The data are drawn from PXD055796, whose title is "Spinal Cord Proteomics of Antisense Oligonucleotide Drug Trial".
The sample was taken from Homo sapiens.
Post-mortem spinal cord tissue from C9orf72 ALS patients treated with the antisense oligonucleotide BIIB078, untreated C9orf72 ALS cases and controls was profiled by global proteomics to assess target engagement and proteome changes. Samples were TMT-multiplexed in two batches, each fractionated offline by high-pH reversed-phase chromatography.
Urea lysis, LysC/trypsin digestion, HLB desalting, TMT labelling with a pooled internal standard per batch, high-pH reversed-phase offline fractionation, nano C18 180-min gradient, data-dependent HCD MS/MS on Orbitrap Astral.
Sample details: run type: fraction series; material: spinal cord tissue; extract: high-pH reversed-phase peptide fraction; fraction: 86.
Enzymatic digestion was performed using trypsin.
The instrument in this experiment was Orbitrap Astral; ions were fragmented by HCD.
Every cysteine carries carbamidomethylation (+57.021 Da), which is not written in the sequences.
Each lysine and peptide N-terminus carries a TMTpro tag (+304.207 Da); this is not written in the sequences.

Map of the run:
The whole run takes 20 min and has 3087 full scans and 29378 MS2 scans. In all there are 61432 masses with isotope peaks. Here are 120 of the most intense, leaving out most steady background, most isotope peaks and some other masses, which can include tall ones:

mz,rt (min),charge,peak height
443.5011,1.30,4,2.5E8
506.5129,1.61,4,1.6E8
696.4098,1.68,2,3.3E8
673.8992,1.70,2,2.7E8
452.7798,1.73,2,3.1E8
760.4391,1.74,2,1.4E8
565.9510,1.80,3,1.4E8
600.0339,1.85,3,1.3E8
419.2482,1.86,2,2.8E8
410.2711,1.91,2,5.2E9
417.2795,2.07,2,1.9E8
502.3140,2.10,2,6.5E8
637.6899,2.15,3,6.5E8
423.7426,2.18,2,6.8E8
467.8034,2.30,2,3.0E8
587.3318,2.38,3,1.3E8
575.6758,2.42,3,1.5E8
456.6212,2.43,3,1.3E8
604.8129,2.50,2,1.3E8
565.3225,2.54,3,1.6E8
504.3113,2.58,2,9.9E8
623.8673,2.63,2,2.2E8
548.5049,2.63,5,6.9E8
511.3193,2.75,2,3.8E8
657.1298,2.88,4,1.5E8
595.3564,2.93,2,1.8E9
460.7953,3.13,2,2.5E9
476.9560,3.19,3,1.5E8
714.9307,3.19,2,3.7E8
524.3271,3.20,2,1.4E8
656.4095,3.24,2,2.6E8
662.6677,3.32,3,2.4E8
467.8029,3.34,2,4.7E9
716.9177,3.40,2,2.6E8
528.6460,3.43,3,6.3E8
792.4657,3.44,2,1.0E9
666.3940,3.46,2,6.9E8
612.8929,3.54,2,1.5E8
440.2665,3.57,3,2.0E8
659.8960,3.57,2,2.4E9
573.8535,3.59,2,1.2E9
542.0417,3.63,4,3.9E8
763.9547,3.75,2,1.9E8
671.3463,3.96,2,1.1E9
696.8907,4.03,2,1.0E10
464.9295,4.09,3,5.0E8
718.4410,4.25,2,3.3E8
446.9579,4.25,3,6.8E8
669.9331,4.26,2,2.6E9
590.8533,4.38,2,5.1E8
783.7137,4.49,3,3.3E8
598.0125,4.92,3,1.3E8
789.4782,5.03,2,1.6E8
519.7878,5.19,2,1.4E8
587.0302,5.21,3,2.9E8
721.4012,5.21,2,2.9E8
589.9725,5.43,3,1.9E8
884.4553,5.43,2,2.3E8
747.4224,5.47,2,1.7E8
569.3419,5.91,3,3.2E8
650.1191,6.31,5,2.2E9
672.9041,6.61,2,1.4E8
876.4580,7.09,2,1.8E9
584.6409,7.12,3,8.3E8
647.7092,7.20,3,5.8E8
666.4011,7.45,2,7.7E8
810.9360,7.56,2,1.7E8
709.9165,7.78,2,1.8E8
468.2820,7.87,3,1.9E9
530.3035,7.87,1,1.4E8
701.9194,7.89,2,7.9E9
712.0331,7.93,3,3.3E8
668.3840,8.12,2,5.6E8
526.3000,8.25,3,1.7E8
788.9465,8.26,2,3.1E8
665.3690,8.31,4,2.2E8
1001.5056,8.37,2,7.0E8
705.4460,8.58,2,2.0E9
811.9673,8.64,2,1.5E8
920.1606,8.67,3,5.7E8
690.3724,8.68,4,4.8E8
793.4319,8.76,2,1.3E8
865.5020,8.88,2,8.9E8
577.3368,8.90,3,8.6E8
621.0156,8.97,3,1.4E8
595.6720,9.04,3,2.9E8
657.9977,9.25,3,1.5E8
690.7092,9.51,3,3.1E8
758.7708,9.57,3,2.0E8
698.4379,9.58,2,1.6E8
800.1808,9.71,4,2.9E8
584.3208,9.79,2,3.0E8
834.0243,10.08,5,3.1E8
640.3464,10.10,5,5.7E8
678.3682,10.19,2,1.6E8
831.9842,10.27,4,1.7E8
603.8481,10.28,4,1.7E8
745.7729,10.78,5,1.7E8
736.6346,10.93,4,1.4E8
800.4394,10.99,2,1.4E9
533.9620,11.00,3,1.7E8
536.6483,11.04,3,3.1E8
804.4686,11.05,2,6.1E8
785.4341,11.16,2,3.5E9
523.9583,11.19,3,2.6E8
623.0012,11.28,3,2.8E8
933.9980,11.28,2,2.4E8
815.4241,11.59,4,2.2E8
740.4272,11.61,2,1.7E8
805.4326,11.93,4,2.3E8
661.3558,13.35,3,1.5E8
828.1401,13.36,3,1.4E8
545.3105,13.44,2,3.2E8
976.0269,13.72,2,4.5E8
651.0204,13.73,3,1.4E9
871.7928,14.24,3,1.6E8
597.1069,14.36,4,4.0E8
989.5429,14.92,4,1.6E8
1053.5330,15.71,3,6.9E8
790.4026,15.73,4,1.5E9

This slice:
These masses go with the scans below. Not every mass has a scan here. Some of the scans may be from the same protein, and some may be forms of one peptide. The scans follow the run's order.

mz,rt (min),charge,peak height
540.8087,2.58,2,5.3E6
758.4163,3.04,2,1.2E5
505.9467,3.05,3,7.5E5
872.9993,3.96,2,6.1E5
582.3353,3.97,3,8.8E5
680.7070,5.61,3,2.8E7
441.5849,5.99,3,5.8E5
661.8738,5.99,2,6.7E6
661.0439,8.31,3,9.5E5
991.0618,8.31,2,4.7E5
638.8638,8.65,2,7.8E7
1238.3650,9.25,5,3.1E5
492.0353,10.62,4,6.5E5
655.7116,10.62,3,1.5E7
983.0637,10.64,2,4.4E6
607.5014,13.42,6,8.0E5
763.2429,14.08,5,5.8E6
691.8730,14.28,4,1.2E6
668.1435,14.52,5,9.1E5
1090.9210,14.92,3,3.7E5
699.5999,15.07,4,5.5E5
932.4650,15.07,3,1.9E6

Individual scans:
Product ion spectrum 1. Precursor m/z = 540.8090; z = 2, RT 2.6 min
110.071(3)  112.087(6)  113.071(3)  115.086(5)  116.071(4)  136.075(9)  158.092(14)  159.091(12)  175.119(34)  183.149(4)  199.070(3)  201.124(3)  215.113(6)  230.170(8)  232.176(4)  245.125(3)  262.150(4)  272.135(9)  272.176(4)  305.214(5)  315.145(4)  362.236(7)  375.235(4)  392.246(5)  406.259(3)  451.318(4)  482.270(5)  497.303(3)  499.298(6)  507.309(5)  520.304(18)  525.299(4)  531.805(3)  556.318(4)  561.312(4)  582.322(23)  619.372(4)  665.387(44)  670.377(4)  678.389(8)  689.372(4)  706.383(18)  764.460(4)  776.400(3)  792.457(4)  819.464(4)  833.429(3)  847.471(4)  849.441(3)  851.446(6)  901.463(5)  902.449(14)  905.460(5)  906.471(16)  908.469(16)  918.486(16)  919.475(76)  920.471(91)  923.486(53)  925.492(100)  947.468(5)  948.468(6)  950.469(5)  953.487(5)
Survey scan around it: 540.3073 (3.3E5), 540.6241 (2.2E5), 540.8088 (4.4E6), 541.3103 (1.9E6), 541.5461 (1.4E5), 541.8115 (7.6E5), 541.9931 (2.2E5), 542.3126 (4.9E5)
Top hit: GYGPLGGR (prob. 98%)
Protein: Hyaluronan and proteoglycan link protein 2 (HAPLN2, Q9GZV7)
Explained peaks:
mz,ion
112.087,immonium R-NH3
136.075,immonium Y
158.092,y1-NH3
175.119,y1
215.113,y2-NH3
272.135,y3-NH3
305.214,cleaved tag
362.236,b1
482.270,y5-NH3
497.303,a2
499.298,y5
525.299,b2
531.805,p-H2O++
556.318,y6
582.322,b3
764.460,a5
792.457,b5

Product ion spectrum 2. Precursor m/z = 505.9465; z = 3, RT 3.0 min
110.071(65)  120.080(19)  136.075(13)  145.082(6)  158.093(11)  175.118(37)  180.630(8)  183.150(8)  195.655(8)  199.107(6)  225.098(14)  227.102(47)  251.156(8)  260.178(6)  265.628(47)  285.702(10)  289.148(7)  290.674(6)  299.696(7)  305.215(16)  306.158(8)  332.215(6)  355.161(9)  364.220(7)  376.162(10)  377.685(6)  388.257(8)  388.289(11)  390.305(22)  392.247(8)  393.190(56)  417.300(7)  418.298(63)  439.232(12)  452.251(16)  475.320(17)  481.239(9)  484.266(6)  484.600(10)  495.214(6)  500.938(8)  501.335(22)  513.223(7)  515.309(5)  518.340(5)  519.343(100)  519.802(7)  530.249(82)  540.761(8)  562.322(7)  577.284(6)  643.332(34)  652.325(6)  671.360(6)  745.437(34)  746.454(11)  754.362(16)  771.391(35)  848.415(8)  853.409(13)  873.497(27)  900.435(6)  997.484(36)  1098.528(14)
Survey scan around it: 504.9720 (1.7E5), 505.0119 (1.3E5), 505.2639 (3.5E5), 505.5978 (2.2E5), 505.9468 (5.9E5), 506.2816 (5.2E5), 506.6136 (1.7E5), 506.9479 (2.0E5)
Top hit: LTPEQLHSMR (prob. 99%)
Protein: Cytochrome c oxidase assembly factor 3 homolog, mitochondrial (COA3, Q9Y2R0)
Explained peaks:
mz,ion
110.071,immonium H
158.093,y1-NH3
175.118,y1
199.107,int TP
225.098,int HS
227.102,int PE
265.628,y4++
305.215,cleaved tag
306.158,y2
355.161,int PEQ
376.162,y3-NH3
377.685,y6-NH3++
390.305,a1
393.190,y3
418.298,b1
501.335,b2-H2O
513.223,y4-NH3
519.343,b2
530.249,y4
540.761,y9-H2O++
562.322,b7++
643.332,y5
671.360,b9++
745.437,b4
754.362,y6-NH3
771.391,y6
873.497,b5
900.435,y7
997.484,y8
1098.528,y9

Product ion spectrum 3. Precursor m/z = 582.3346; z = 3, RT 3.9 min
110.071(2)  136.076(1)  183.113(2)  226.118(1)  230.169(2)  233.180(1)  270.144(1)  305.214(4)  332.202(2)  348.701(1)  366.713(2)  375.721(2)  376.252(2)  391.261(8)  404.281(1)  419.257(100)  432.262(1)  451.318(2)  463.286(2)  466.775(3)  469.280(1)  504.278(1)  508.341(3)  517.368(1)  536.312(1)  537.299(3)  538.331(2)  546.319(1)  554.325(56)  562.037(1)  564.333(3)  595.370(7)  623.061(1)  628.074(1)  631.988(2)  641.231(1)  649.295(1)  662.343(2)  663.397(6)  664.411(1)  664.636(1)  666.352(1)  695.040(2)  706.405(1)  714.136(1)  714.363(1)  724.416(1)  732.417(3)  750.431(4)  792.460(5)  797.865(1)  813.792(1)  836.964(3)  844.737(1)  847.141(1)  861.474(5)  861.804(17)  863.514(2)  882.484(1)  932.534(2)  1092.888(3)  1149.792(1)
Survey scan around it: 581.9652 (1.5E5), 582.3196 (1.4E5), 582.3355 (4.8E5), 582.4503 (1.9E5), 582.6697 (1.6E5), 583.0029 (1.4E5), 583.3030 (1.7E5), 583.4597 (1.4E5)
Top hit: ASTVSLSAESGK (prob. 90%)
Protein: Isoform 2 of NADH dehydrogenase [ubiquinone] flavoprotein 3, mitochondrial (NDUFV3, P56181-2) (or a close relative)
Explained peaks:
mz,ion
305.214,cleaved tag
376.252,b1
451.318,y1
463.286,b2
508.341,y2
546.319,b3-H2O
564.333,b3
595.370,y3
663.397,b4
706.405,y4-H2O
724.416,y4
732.417,b5-H2O
750.431,b5
863.514,b6
882.484,y6
932.534,b7-H2O

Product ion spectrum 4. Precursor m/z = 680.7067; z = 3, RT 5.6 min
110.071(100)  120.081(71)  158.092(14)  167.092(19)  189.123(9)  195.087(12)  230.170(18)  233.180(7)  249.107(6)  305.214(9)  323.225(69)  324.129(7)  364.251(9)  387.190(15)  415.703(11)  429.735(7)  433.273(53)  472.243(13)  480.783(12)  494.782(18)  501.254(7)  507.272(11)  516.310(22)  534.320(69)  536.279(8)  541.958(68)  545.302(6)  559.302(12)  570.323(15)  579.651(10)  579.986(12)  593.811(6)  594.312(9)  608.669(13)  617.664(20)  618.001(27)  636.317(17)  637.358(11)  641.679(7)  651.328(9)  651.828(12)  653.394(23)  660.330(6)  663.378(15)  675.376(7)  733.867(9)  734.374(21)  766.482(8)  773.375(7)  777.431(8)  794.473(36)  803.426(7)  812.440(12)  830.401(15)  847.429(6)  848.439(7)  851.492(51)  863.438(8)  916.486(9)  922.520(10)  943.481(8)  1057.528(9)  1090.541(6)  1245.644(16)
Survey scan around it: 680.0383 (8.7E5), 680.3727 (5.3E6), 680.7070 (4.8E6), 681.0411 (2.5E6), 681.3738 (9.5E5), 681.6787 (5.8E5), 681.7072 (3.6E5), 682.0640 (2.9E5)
Top hit: not identified

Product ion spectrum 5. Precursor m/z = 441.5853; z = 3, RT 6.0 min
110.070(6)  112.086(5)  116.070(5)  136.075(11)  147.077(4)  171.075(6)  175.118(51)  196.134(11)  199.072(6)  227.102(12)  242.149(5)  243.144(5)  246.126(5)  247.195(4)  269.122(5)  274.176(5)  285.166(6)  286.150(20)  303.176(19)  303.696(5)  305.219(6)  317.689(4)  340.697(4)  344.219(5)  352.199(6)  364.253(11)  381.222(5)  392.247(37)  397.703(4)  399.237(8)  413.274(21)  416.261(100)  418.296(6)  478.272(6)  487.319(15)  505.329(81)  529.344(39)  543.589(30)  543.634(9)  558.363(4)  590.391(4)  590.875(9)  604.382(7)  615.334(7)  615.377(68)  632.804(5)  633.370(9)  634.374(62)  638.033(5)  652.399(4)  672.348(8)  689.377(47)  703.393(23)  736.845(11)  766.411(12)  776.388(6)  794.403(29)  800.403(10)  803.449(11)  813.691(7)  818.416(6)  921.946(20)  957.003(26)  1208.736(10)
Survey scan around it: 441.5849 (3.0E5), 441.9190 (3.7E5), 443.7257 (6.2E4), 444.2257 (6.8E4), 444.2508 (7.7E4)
Top hit: SLECIIQR (prob. 99%)
Protein: Inositol polyphosphate-4-phosphatase type I A (INPP4A, Q96PE3)
Explained peaks:
mz,ion
112.086,immonium R-NH3
175.118,y1
242.149,int IQ
285.166,y2-H2O
286.150,y2-NH3
303.176,y2
364.253,a1
392.247,b1
399.237,y3-NH3
416.261,y3
487.319,b2-H2O
505.329,b2
529.344,y4
634.374,b3
672.348,y5-NH3
689.377,y5
766.411,a4
776.388,b4-H2O
794.403,b4
800.403,y6-H2O
818.416,y6

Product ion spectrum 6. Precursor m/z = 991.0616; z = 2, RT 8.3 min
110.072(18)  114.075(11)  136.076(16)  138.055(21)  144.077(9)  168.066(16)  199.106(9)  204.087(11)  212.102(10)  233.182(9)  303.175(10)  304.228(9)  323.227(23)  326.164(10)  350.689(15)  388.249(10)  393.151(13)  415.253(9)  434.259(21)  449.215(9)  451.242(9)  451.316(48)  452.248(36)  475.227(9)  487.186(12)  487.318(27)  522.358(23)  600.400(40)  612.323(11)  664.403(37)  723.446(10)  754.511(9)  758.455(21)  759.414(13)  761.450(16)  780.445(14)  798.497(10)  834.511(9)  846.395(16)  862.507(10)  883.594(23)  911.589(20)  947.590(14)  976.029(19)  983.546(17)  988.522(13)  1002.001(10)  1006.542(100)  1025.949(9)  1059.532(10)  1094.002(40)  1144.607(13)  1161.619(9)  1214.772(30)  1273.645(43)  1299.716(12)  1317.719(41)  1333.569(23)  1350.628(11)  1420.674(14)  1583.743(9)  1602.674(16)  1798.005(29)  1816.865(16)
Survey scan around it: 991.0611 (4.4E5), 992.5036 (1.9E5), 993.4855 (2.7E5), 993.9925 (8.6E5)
Top hit: M[Oxidation]VLPTIPEEEAK (prob. 99%)
Protein: Peroxiredoxin-6 (PRDX6, P30041)
Explained peaks:
mz,ion
451.316,y1
452.248,b1
487.318,b2-CH4SO
522.358,y2
664.403,b3
761.450,b4
780.445,y4
834.511,a5
862.507,b5
911.589,b6-CH4SO
988.522,y6-H2O
1006.542,y6
1299.716,y9-H2O
1317.719,y9

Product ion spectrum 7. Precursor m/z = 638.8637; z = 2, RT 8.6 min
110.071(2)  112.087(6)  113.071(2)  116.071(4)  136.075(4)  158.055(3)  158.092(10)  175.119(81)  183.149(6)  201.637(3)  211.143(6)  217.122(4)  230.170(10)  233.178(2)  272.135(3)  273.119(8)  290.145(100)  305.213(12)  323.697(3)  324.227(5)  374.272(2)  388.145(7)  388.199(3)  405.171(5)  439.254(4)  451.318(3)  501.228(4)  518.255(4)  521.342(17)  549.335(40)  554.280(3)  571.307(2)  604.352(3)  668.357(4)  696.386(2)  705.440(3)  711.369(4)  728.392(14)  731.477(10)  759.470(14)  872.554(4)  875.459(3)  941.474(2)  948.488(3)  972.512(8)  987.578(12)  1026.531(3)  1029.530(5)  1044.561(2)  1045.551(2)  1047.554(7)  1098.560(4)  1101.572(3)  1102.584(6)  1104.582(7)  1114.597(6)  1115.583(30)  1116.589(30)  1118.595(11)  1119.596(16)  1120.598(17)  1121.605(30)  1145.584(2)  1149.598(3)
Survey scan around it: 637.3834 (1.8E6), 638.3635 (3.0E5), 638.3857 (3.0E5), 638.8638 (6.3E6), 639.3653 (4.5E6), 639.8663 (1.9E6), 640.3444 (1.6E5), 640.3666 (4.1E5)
Top hit: PFPIIDDR (prob. 99%)
Protein: Peroxiredoxin-6 (PRDX6, P30041)
Explained peaks:
mz,ion
112.087,immonium R-NH3
158.092,y1-NH3
175.119,y1
183.149,int PI-CO
211.143,int PI
272.135,y2-H2O
273.119,y2-NH3
290.145,y2
305.213,cleaved tag
324.227,int PII
374.272,a1
388.145,y3-NH3
405.171,y3
439.254,int PIID
501.228,y4-NH3
518.255,y4
521.342,a2
549.335,b2
554.280,int PIIDD
711.369,y6-NH3
728.392,y6
731.477,a4
759.470,b4
872.554,b5
875.459,y7
987.578,b6

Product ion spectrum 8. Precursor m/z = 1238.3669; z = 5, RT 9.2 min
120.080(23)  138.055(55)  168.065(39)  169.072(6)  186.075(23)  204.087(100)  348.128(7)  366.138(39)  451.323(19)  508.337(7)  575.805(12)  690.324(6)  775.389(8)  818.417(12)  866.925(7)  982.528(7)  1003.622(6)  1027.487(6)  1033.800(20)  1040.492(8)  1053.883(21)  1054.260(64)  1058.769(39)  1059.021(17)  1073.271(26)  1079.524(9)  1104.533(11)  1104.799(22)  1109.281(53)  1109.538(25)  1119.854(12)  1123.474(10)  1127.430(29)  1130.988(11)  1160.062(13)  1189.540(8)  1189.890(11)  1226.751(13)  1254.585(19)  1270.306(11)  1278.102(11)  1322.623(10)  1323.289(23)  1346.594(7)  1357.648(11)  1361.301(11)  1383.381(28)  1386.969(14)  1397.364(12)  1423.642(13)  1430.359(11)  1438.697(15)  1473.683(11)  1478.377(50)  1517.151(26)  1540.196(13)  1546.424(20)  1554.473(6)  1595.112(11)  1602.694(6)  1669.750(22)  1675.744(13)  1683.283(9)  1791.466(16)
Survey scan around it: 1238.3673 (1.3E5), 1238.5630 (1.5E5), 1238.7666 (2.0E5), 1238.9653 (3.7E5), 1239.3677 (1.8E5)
Top hit: unassigned

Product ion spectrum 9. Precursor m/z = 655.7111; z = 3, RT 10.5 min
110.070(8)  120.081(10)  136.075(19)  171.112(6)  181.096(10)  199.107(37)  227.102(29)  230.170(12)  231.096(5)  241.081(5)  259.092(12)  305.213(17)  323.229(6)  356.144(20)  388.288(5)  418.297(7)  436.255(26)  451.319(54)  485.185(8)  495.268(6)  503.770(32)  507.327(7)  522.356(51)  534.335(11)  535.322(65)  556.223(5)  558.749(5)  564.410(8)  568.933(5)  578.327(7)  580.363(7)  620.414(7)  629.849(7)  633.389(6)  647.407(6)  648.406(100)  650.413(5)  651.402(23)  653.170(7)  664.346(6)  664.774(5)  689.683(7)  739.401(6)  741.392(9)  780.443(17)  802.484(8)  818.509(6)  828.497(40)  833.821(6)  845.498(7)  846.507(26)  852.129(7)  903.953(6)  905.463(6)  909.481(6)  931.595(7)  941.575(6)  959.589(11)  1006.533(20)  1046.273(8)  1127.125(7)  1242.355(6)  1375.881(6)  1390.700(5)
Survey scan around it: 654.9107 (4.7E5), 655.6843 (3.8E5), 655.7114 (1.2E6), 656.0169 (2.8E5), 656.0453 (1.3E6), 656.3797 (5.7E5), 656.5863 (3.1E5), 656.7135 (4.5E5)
Compared with scan 6, the neutral mass is about 16.00 Da lighter. Shared peaks include that scan's y1, y2, y4 and y6. Shifted by that mass: scan 6's b1 to 436.255, b3 to 648.406, b5 to 846.507.
Top hit: MVLPTIPEEEAK (prob. 99%)
Protein: Peroxiredoxin-6 (PRDX6, P30041)
Explained peaks:
mz,ion
171.112,int PT-CO
181.096,int PT-H2O
199.107,int PT
227.102,int PE
231.096,int EE-CO
241.081,int EE-H2O
259.092,int EE
305.213,cleaved tag
356.144,int PEE
436.255,b1
451.319,y1
485.185,int PEEE
503.770,y6++
507.327,a2
522.356,y2
535.322,b2
556.223,int PEEEA
620.414,a3
633.389,y3-H2O
648.406,b3
651.402,y3
780.443,y4
818.509,a5
828.497,b5-H2O
846.507,b5
909.481,y5
931.595,a6
941.575,b6-H2O
959.589,b6
1006.533,y6

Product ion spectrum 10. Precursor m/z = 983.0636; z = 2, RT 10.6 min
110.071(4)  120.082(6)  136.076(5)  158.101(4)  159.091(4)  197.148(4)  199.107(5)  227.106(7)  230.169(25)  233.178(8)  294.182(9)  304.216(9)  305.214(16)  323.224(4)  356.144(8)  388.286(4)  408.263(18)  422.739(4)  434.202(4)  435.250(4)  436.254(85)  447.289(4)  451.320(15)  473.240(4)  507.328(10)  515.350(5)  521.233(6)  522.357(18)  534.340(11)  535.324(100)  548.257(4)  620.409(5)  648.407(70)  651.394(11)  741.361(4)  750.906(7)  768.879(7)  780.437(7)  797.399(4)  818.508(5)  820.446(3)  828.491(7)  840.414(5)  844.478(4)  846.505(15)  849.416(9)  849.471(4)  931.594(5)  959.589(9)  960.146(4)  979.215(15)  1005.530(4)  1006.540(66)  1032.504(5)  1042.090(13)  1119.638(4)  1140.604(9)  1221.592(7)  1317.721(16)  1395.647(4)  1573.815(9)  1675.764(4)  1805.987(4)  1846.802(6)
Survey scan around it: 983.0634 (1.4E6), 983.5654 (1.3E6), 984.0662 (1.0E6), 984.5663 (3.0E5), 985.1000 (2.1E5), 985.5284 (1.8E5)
Same neutral mass as scan 9, at another charge and at about the same time. Recurring here: that scan's b3, b5, b6, y1, y2, y3, y4 and y6.
Top hit: MVLPTIPEEEAK (prob. 99%)
Protein: Peroxiredoxin-6 (PRDX6, P30041)
Explained peaks:
mz,ion
199.107,int PT
305.214,cleaved tag
356.144,int PEE
408.263,a1
436.254,b1
451.320,y1
507.328,a2
522.357,y2
535.324,b2
620.409,a3
648.407,b3
651.394,y3
780.437,y4
818.508,a5
828.491,b5-H2O
846.505,b5
931.594,a6
959.589,b6
1006.540,y6
1317.721,y9

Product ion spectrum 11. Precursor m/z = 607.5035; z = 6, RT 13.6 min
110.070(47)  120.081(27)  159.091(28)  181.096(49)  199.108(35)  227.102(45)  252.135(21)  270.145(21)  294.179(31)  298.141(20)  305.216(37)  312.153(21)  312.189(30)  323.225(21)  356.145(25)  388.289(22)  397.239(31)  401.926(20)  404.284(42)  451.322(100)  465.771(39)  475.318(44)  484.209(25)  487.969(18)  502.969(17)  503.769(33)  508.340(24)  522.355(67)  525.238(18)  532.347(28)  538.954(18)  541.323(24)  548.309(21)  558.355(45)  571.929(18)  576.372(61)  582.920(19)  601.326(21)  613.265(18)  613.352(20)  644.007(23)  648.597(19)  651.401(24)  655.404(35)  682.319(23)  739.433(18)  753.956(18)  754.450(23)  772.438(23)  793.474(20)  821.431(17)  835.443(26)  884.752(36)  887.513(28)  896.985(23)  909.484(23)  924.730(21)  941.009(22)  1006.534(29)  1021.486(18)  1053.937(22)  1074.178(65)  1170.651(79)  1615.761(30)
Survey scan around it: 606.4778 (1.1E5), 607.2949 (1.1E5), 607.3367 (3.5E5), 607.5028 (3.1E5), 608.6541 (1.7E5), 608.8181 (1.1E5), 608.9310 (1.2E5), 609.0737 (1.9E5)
Top hit: VATPVDWKDGDSVMVLPTIPEEEAK isolated at M+1 (prob. 90%)
Protein: Peroxiredoxin-6 (PRDX6, P30041)
Explained peaks:
mz,ion
159.091,immonium W
252.135,int ATP-H2O
270.145,int ATP
294.179,int LPT-H2O
305.216,cleaved tag
312.153,int PVD
312.189,int LPT
356.145,int PEE
404.284,b1
451.322,y1
475.318,b2
503.769,y6++
522.355,y2
558.355,b3-H2O
576.372,b3
651.401,y3
655.404,b4-H2O
887.513,b6
896.985,b11++
909.484,y5
1006.534,y6

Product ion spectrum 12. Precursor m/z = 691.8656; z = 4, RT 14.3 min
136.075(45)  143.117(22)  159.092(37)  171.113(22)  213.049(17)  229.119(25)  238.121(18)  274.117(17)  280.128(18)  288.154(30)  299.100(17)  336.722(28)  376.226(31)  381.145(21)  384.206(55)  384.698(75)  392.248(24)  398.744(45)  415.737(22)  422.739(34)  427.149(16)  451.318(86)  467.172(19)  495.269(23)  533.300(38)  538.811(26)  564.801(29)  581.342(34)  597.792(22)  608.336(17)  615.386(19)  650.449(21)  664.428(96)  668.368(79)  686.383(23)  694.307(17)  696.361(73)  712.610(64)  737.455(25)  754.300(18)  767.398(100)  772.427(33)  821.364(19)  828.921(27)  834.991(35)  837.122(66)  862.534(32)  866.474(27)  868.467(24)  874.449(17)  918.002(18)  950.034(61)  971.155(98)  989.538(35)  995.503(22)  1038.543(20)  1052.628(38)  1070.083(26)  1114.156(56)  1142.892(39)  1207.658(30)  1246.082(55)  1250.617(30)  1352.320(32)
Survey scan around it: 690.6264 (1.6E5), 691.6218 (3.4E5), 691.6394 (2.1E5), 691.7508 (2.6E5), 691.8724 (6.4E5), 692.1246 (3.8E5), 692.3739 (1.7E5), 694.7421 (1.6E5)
Top hit: GGNYAVELVNDSLYDWNVK (prob. 99%)
Protein: Ubiquitin-conjugating enzyme E2 Q1 (UBE2Q1, Q7Z7E8)
Explained peaks:
mz,ion
136.075,immonium Y
159.092,immonium W
451.318,y1
533.300,b3
564.801,y6++
664.428,y3
668.368,a4
696.361,b4
767.398,b5
828.921,y11++
866.474,b6
995.503,b7
1207.658,b9

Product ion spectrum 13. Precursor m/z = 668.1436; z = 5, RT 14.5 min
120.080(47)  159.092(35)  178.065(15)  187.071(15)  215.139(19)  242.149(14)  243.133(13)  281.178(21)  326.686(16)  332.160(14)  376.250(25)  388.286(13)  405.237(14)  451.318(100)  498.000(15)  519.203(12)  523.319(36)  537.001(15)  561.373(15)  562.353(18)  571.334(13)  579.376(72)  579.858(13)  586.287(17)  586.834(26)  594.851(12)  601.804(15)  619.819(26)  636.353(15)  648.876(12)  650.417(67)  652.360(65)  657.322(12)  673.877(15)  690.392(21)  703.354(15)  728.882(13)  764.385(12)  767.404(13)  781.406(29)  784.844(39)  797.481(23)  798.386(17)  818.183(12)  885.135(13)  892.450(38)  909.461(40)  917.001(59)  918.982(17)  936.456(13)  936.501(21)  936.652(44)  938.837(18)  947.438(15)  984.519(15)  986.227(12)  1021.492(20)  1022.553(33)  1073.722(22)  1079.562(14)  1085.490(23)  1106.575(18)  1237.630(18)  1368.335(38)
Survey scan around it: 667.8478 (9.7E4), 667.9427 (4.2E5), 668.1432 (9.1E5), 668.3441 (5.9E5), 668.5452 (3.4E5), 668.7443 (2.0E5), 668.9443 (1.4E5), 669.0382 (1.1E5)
Top hit: AFEEQLQSWCQAAGEGVTLEFAQK isolated at M+1 (prob. 99%)
Protein: Aminoacylase-1 (ACY1, Q03154)
Explained peaks:
mz,ion
120.080,immonium F
159.092,immonium W
187.071,int GE
215.139,int TL
242.149,int QL
243.133,int LE
376.250,b1
451.318,y1
523.319,b2
562.353,y2-NH3
579.376,y2
648.876,y9++
650.417,y3
652.360,b3
781.406,b4
797.481,y4
909.461,b5
1022.553,b6
1237.630,b8

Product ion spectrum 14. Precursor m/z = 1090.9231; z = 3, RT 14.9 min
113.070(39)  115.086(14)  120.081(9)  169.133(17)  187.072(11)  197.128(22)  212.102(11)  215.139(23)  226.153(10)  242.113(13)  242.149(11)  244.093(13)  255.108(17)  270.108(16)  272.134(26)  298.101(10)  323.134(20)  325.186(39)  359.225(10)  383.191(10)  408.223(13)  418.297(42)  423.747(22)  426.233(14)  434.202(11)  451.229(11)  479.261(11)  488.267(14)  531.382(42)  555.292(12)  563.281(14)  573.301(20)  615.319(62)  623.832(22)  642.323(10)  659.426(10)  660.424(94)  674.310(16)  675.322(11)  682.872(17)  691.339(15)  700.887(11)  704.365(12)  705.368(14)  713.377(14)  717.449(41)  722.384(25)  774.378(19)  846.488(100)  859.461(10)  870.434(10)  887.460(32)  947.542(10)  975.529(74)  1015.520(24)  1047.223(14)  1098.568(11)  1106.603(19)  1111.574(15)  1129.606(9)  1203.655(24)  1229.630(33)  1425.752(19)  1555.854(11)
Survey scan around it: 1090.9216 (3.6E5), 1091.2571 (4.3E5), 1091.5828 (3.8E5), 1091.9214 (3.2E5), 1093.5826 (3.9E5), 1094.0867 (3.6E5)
Top hit: unassigned

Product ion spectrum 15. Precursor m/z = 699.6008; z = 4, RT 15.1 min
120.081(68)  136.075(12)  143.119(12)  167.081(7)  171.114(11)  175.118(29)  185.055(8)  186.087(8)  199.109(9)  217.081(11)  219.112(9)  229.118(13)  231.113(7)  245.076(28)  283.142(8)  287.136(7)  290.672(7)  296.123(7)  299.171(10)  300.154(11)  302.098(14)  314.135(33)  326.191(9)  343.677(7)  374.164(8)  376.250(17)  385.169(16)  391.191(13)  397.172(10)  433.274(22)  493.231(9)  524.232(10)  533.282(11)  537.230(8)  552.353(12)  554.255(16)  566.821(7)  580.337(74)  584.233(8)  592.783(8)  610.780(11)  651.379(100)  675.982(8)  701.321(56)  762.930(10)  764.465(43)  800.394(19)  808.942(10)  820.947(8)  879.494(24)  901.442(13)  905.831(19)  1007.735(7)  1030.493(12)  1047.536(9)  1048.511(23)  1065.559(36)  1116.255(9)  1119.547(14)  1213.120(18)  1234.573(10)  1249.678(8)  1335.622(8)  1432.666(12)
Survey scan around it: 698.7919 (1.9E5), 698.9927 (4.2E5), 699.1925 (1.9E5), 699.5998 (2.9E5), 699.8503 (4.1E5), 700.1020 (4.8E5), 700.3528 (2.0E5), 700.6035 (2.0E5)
Top hit: AGFALDEGIANPTDAFTVFYSER (prob. 99%)
Protein: Aminoacylase-1 (ACY1, Q03154)
Explained peaks:
mz,ion
120.081,immonium F
136.075,immonium Y
143.119,int GI-CO
171.114,int GI
175.118,y1
186.087,int AN
199.109,int PT
217.081,int TD
219.112,int FA
229.118,int LD
245.076,int DE
283.142,int ANP
287.136,y2-NH3
296.123,int PTD-H2O
299.171,int IAN
300.154,int ALD
302.098,int DEG
314.135,int PTD
374.164,y3-NH3
376.250,b1
385.169,int PTDA
391.191,y3
433.274,b2
537.230,y4-NH3
552.353,a3
554.255,y4
580.337,b3
651.379,b4
701.321,y5
764.465,b5
800.394,y6
879.494,b6
901.442,y7
1030.493,y8-H2O
1047.536,b8-H2O
1048.511,y8
1065.559,b8
1119.547,y9
1234.573,y10
1249.678,b10
1335.622,y11
1432.666,y12

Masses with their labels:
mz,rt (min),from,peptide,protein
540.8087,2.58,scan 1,GYGPLGGR,HAPLN2
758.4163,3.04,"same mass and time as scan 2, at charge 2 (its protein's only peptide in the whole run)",LTPEQLHSMR,COA3 (rests on one peptide)
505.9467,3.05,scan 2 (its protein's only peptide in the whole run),LTPEQLHSMR,COA3 (rests on one peptide)
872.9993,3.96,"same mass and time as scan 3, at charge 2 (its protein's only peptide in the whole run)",ASTVSLSAESGK,NDUFV3 (or a close relative) (rests on one peptide)
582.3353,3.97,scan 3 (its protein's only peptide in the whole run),ASTVSLSAESGK,NDUFV3 (or a close relative) (rests on one peptide)
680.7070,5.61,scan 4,no label,-
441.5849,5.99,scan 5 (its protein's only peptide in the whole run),SLECIIQR,INPP4A (rests on one peptide)
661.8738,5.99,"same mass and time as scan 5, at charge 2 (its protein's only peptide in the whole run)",SLECIIQR,INPP4A (rests on one peptide)
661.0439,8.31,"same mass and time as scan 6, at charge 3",M[Oxidation]VLPTIPEEEAK,PRDX6
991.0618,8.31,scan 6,M[Oxidation]VLPTIPEEEAK,PRDX6
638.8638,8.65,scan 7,PFPIIDDR,PRDX6
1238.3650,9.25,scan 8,no label,-
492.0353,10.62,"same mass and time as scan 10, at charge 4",MVLPTIPEEEAK,PRDX6
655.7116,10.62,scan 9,MVLPTIPEEEAK,PRDX6
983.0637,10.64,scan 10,MVLPTIPEEEAK,PRDX6
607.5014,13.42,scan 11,VATPVDWKDGDSVMVLPTIPEEEAK isolated at M+1,PRDX6
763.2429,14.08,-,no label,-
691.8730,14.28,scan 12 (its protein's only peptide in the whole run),GGNYAVELVNDSLYDWNVK,UBE2Q1 (rests on one peptide)
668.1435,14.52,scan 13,AFEEQLQSWCQAAGEGVTLEFAQK isolated at M+1,ACY1
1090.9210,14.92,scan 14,no label,-
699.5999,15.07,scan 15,AGFALDEGIANPTDAFTVFYSER,ACY1
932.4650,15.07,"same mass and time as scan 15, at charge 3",AGFALDEGIANPTDAFTVFYSER,ACY1

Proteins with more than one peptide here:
- Scans 6, 7, 9, 10 and 11: 3 peptides of Peroxiredoxin-6 (PRDX6, P30041). These scans cover residues 99-106 and 175-199 of its 224 residues.
- Scans 13 and 15: 2 peptides of Aminoacylase-1 (ACY1, Q03154). These scans cover residues 169-191 and 285-308 of its 408 residues.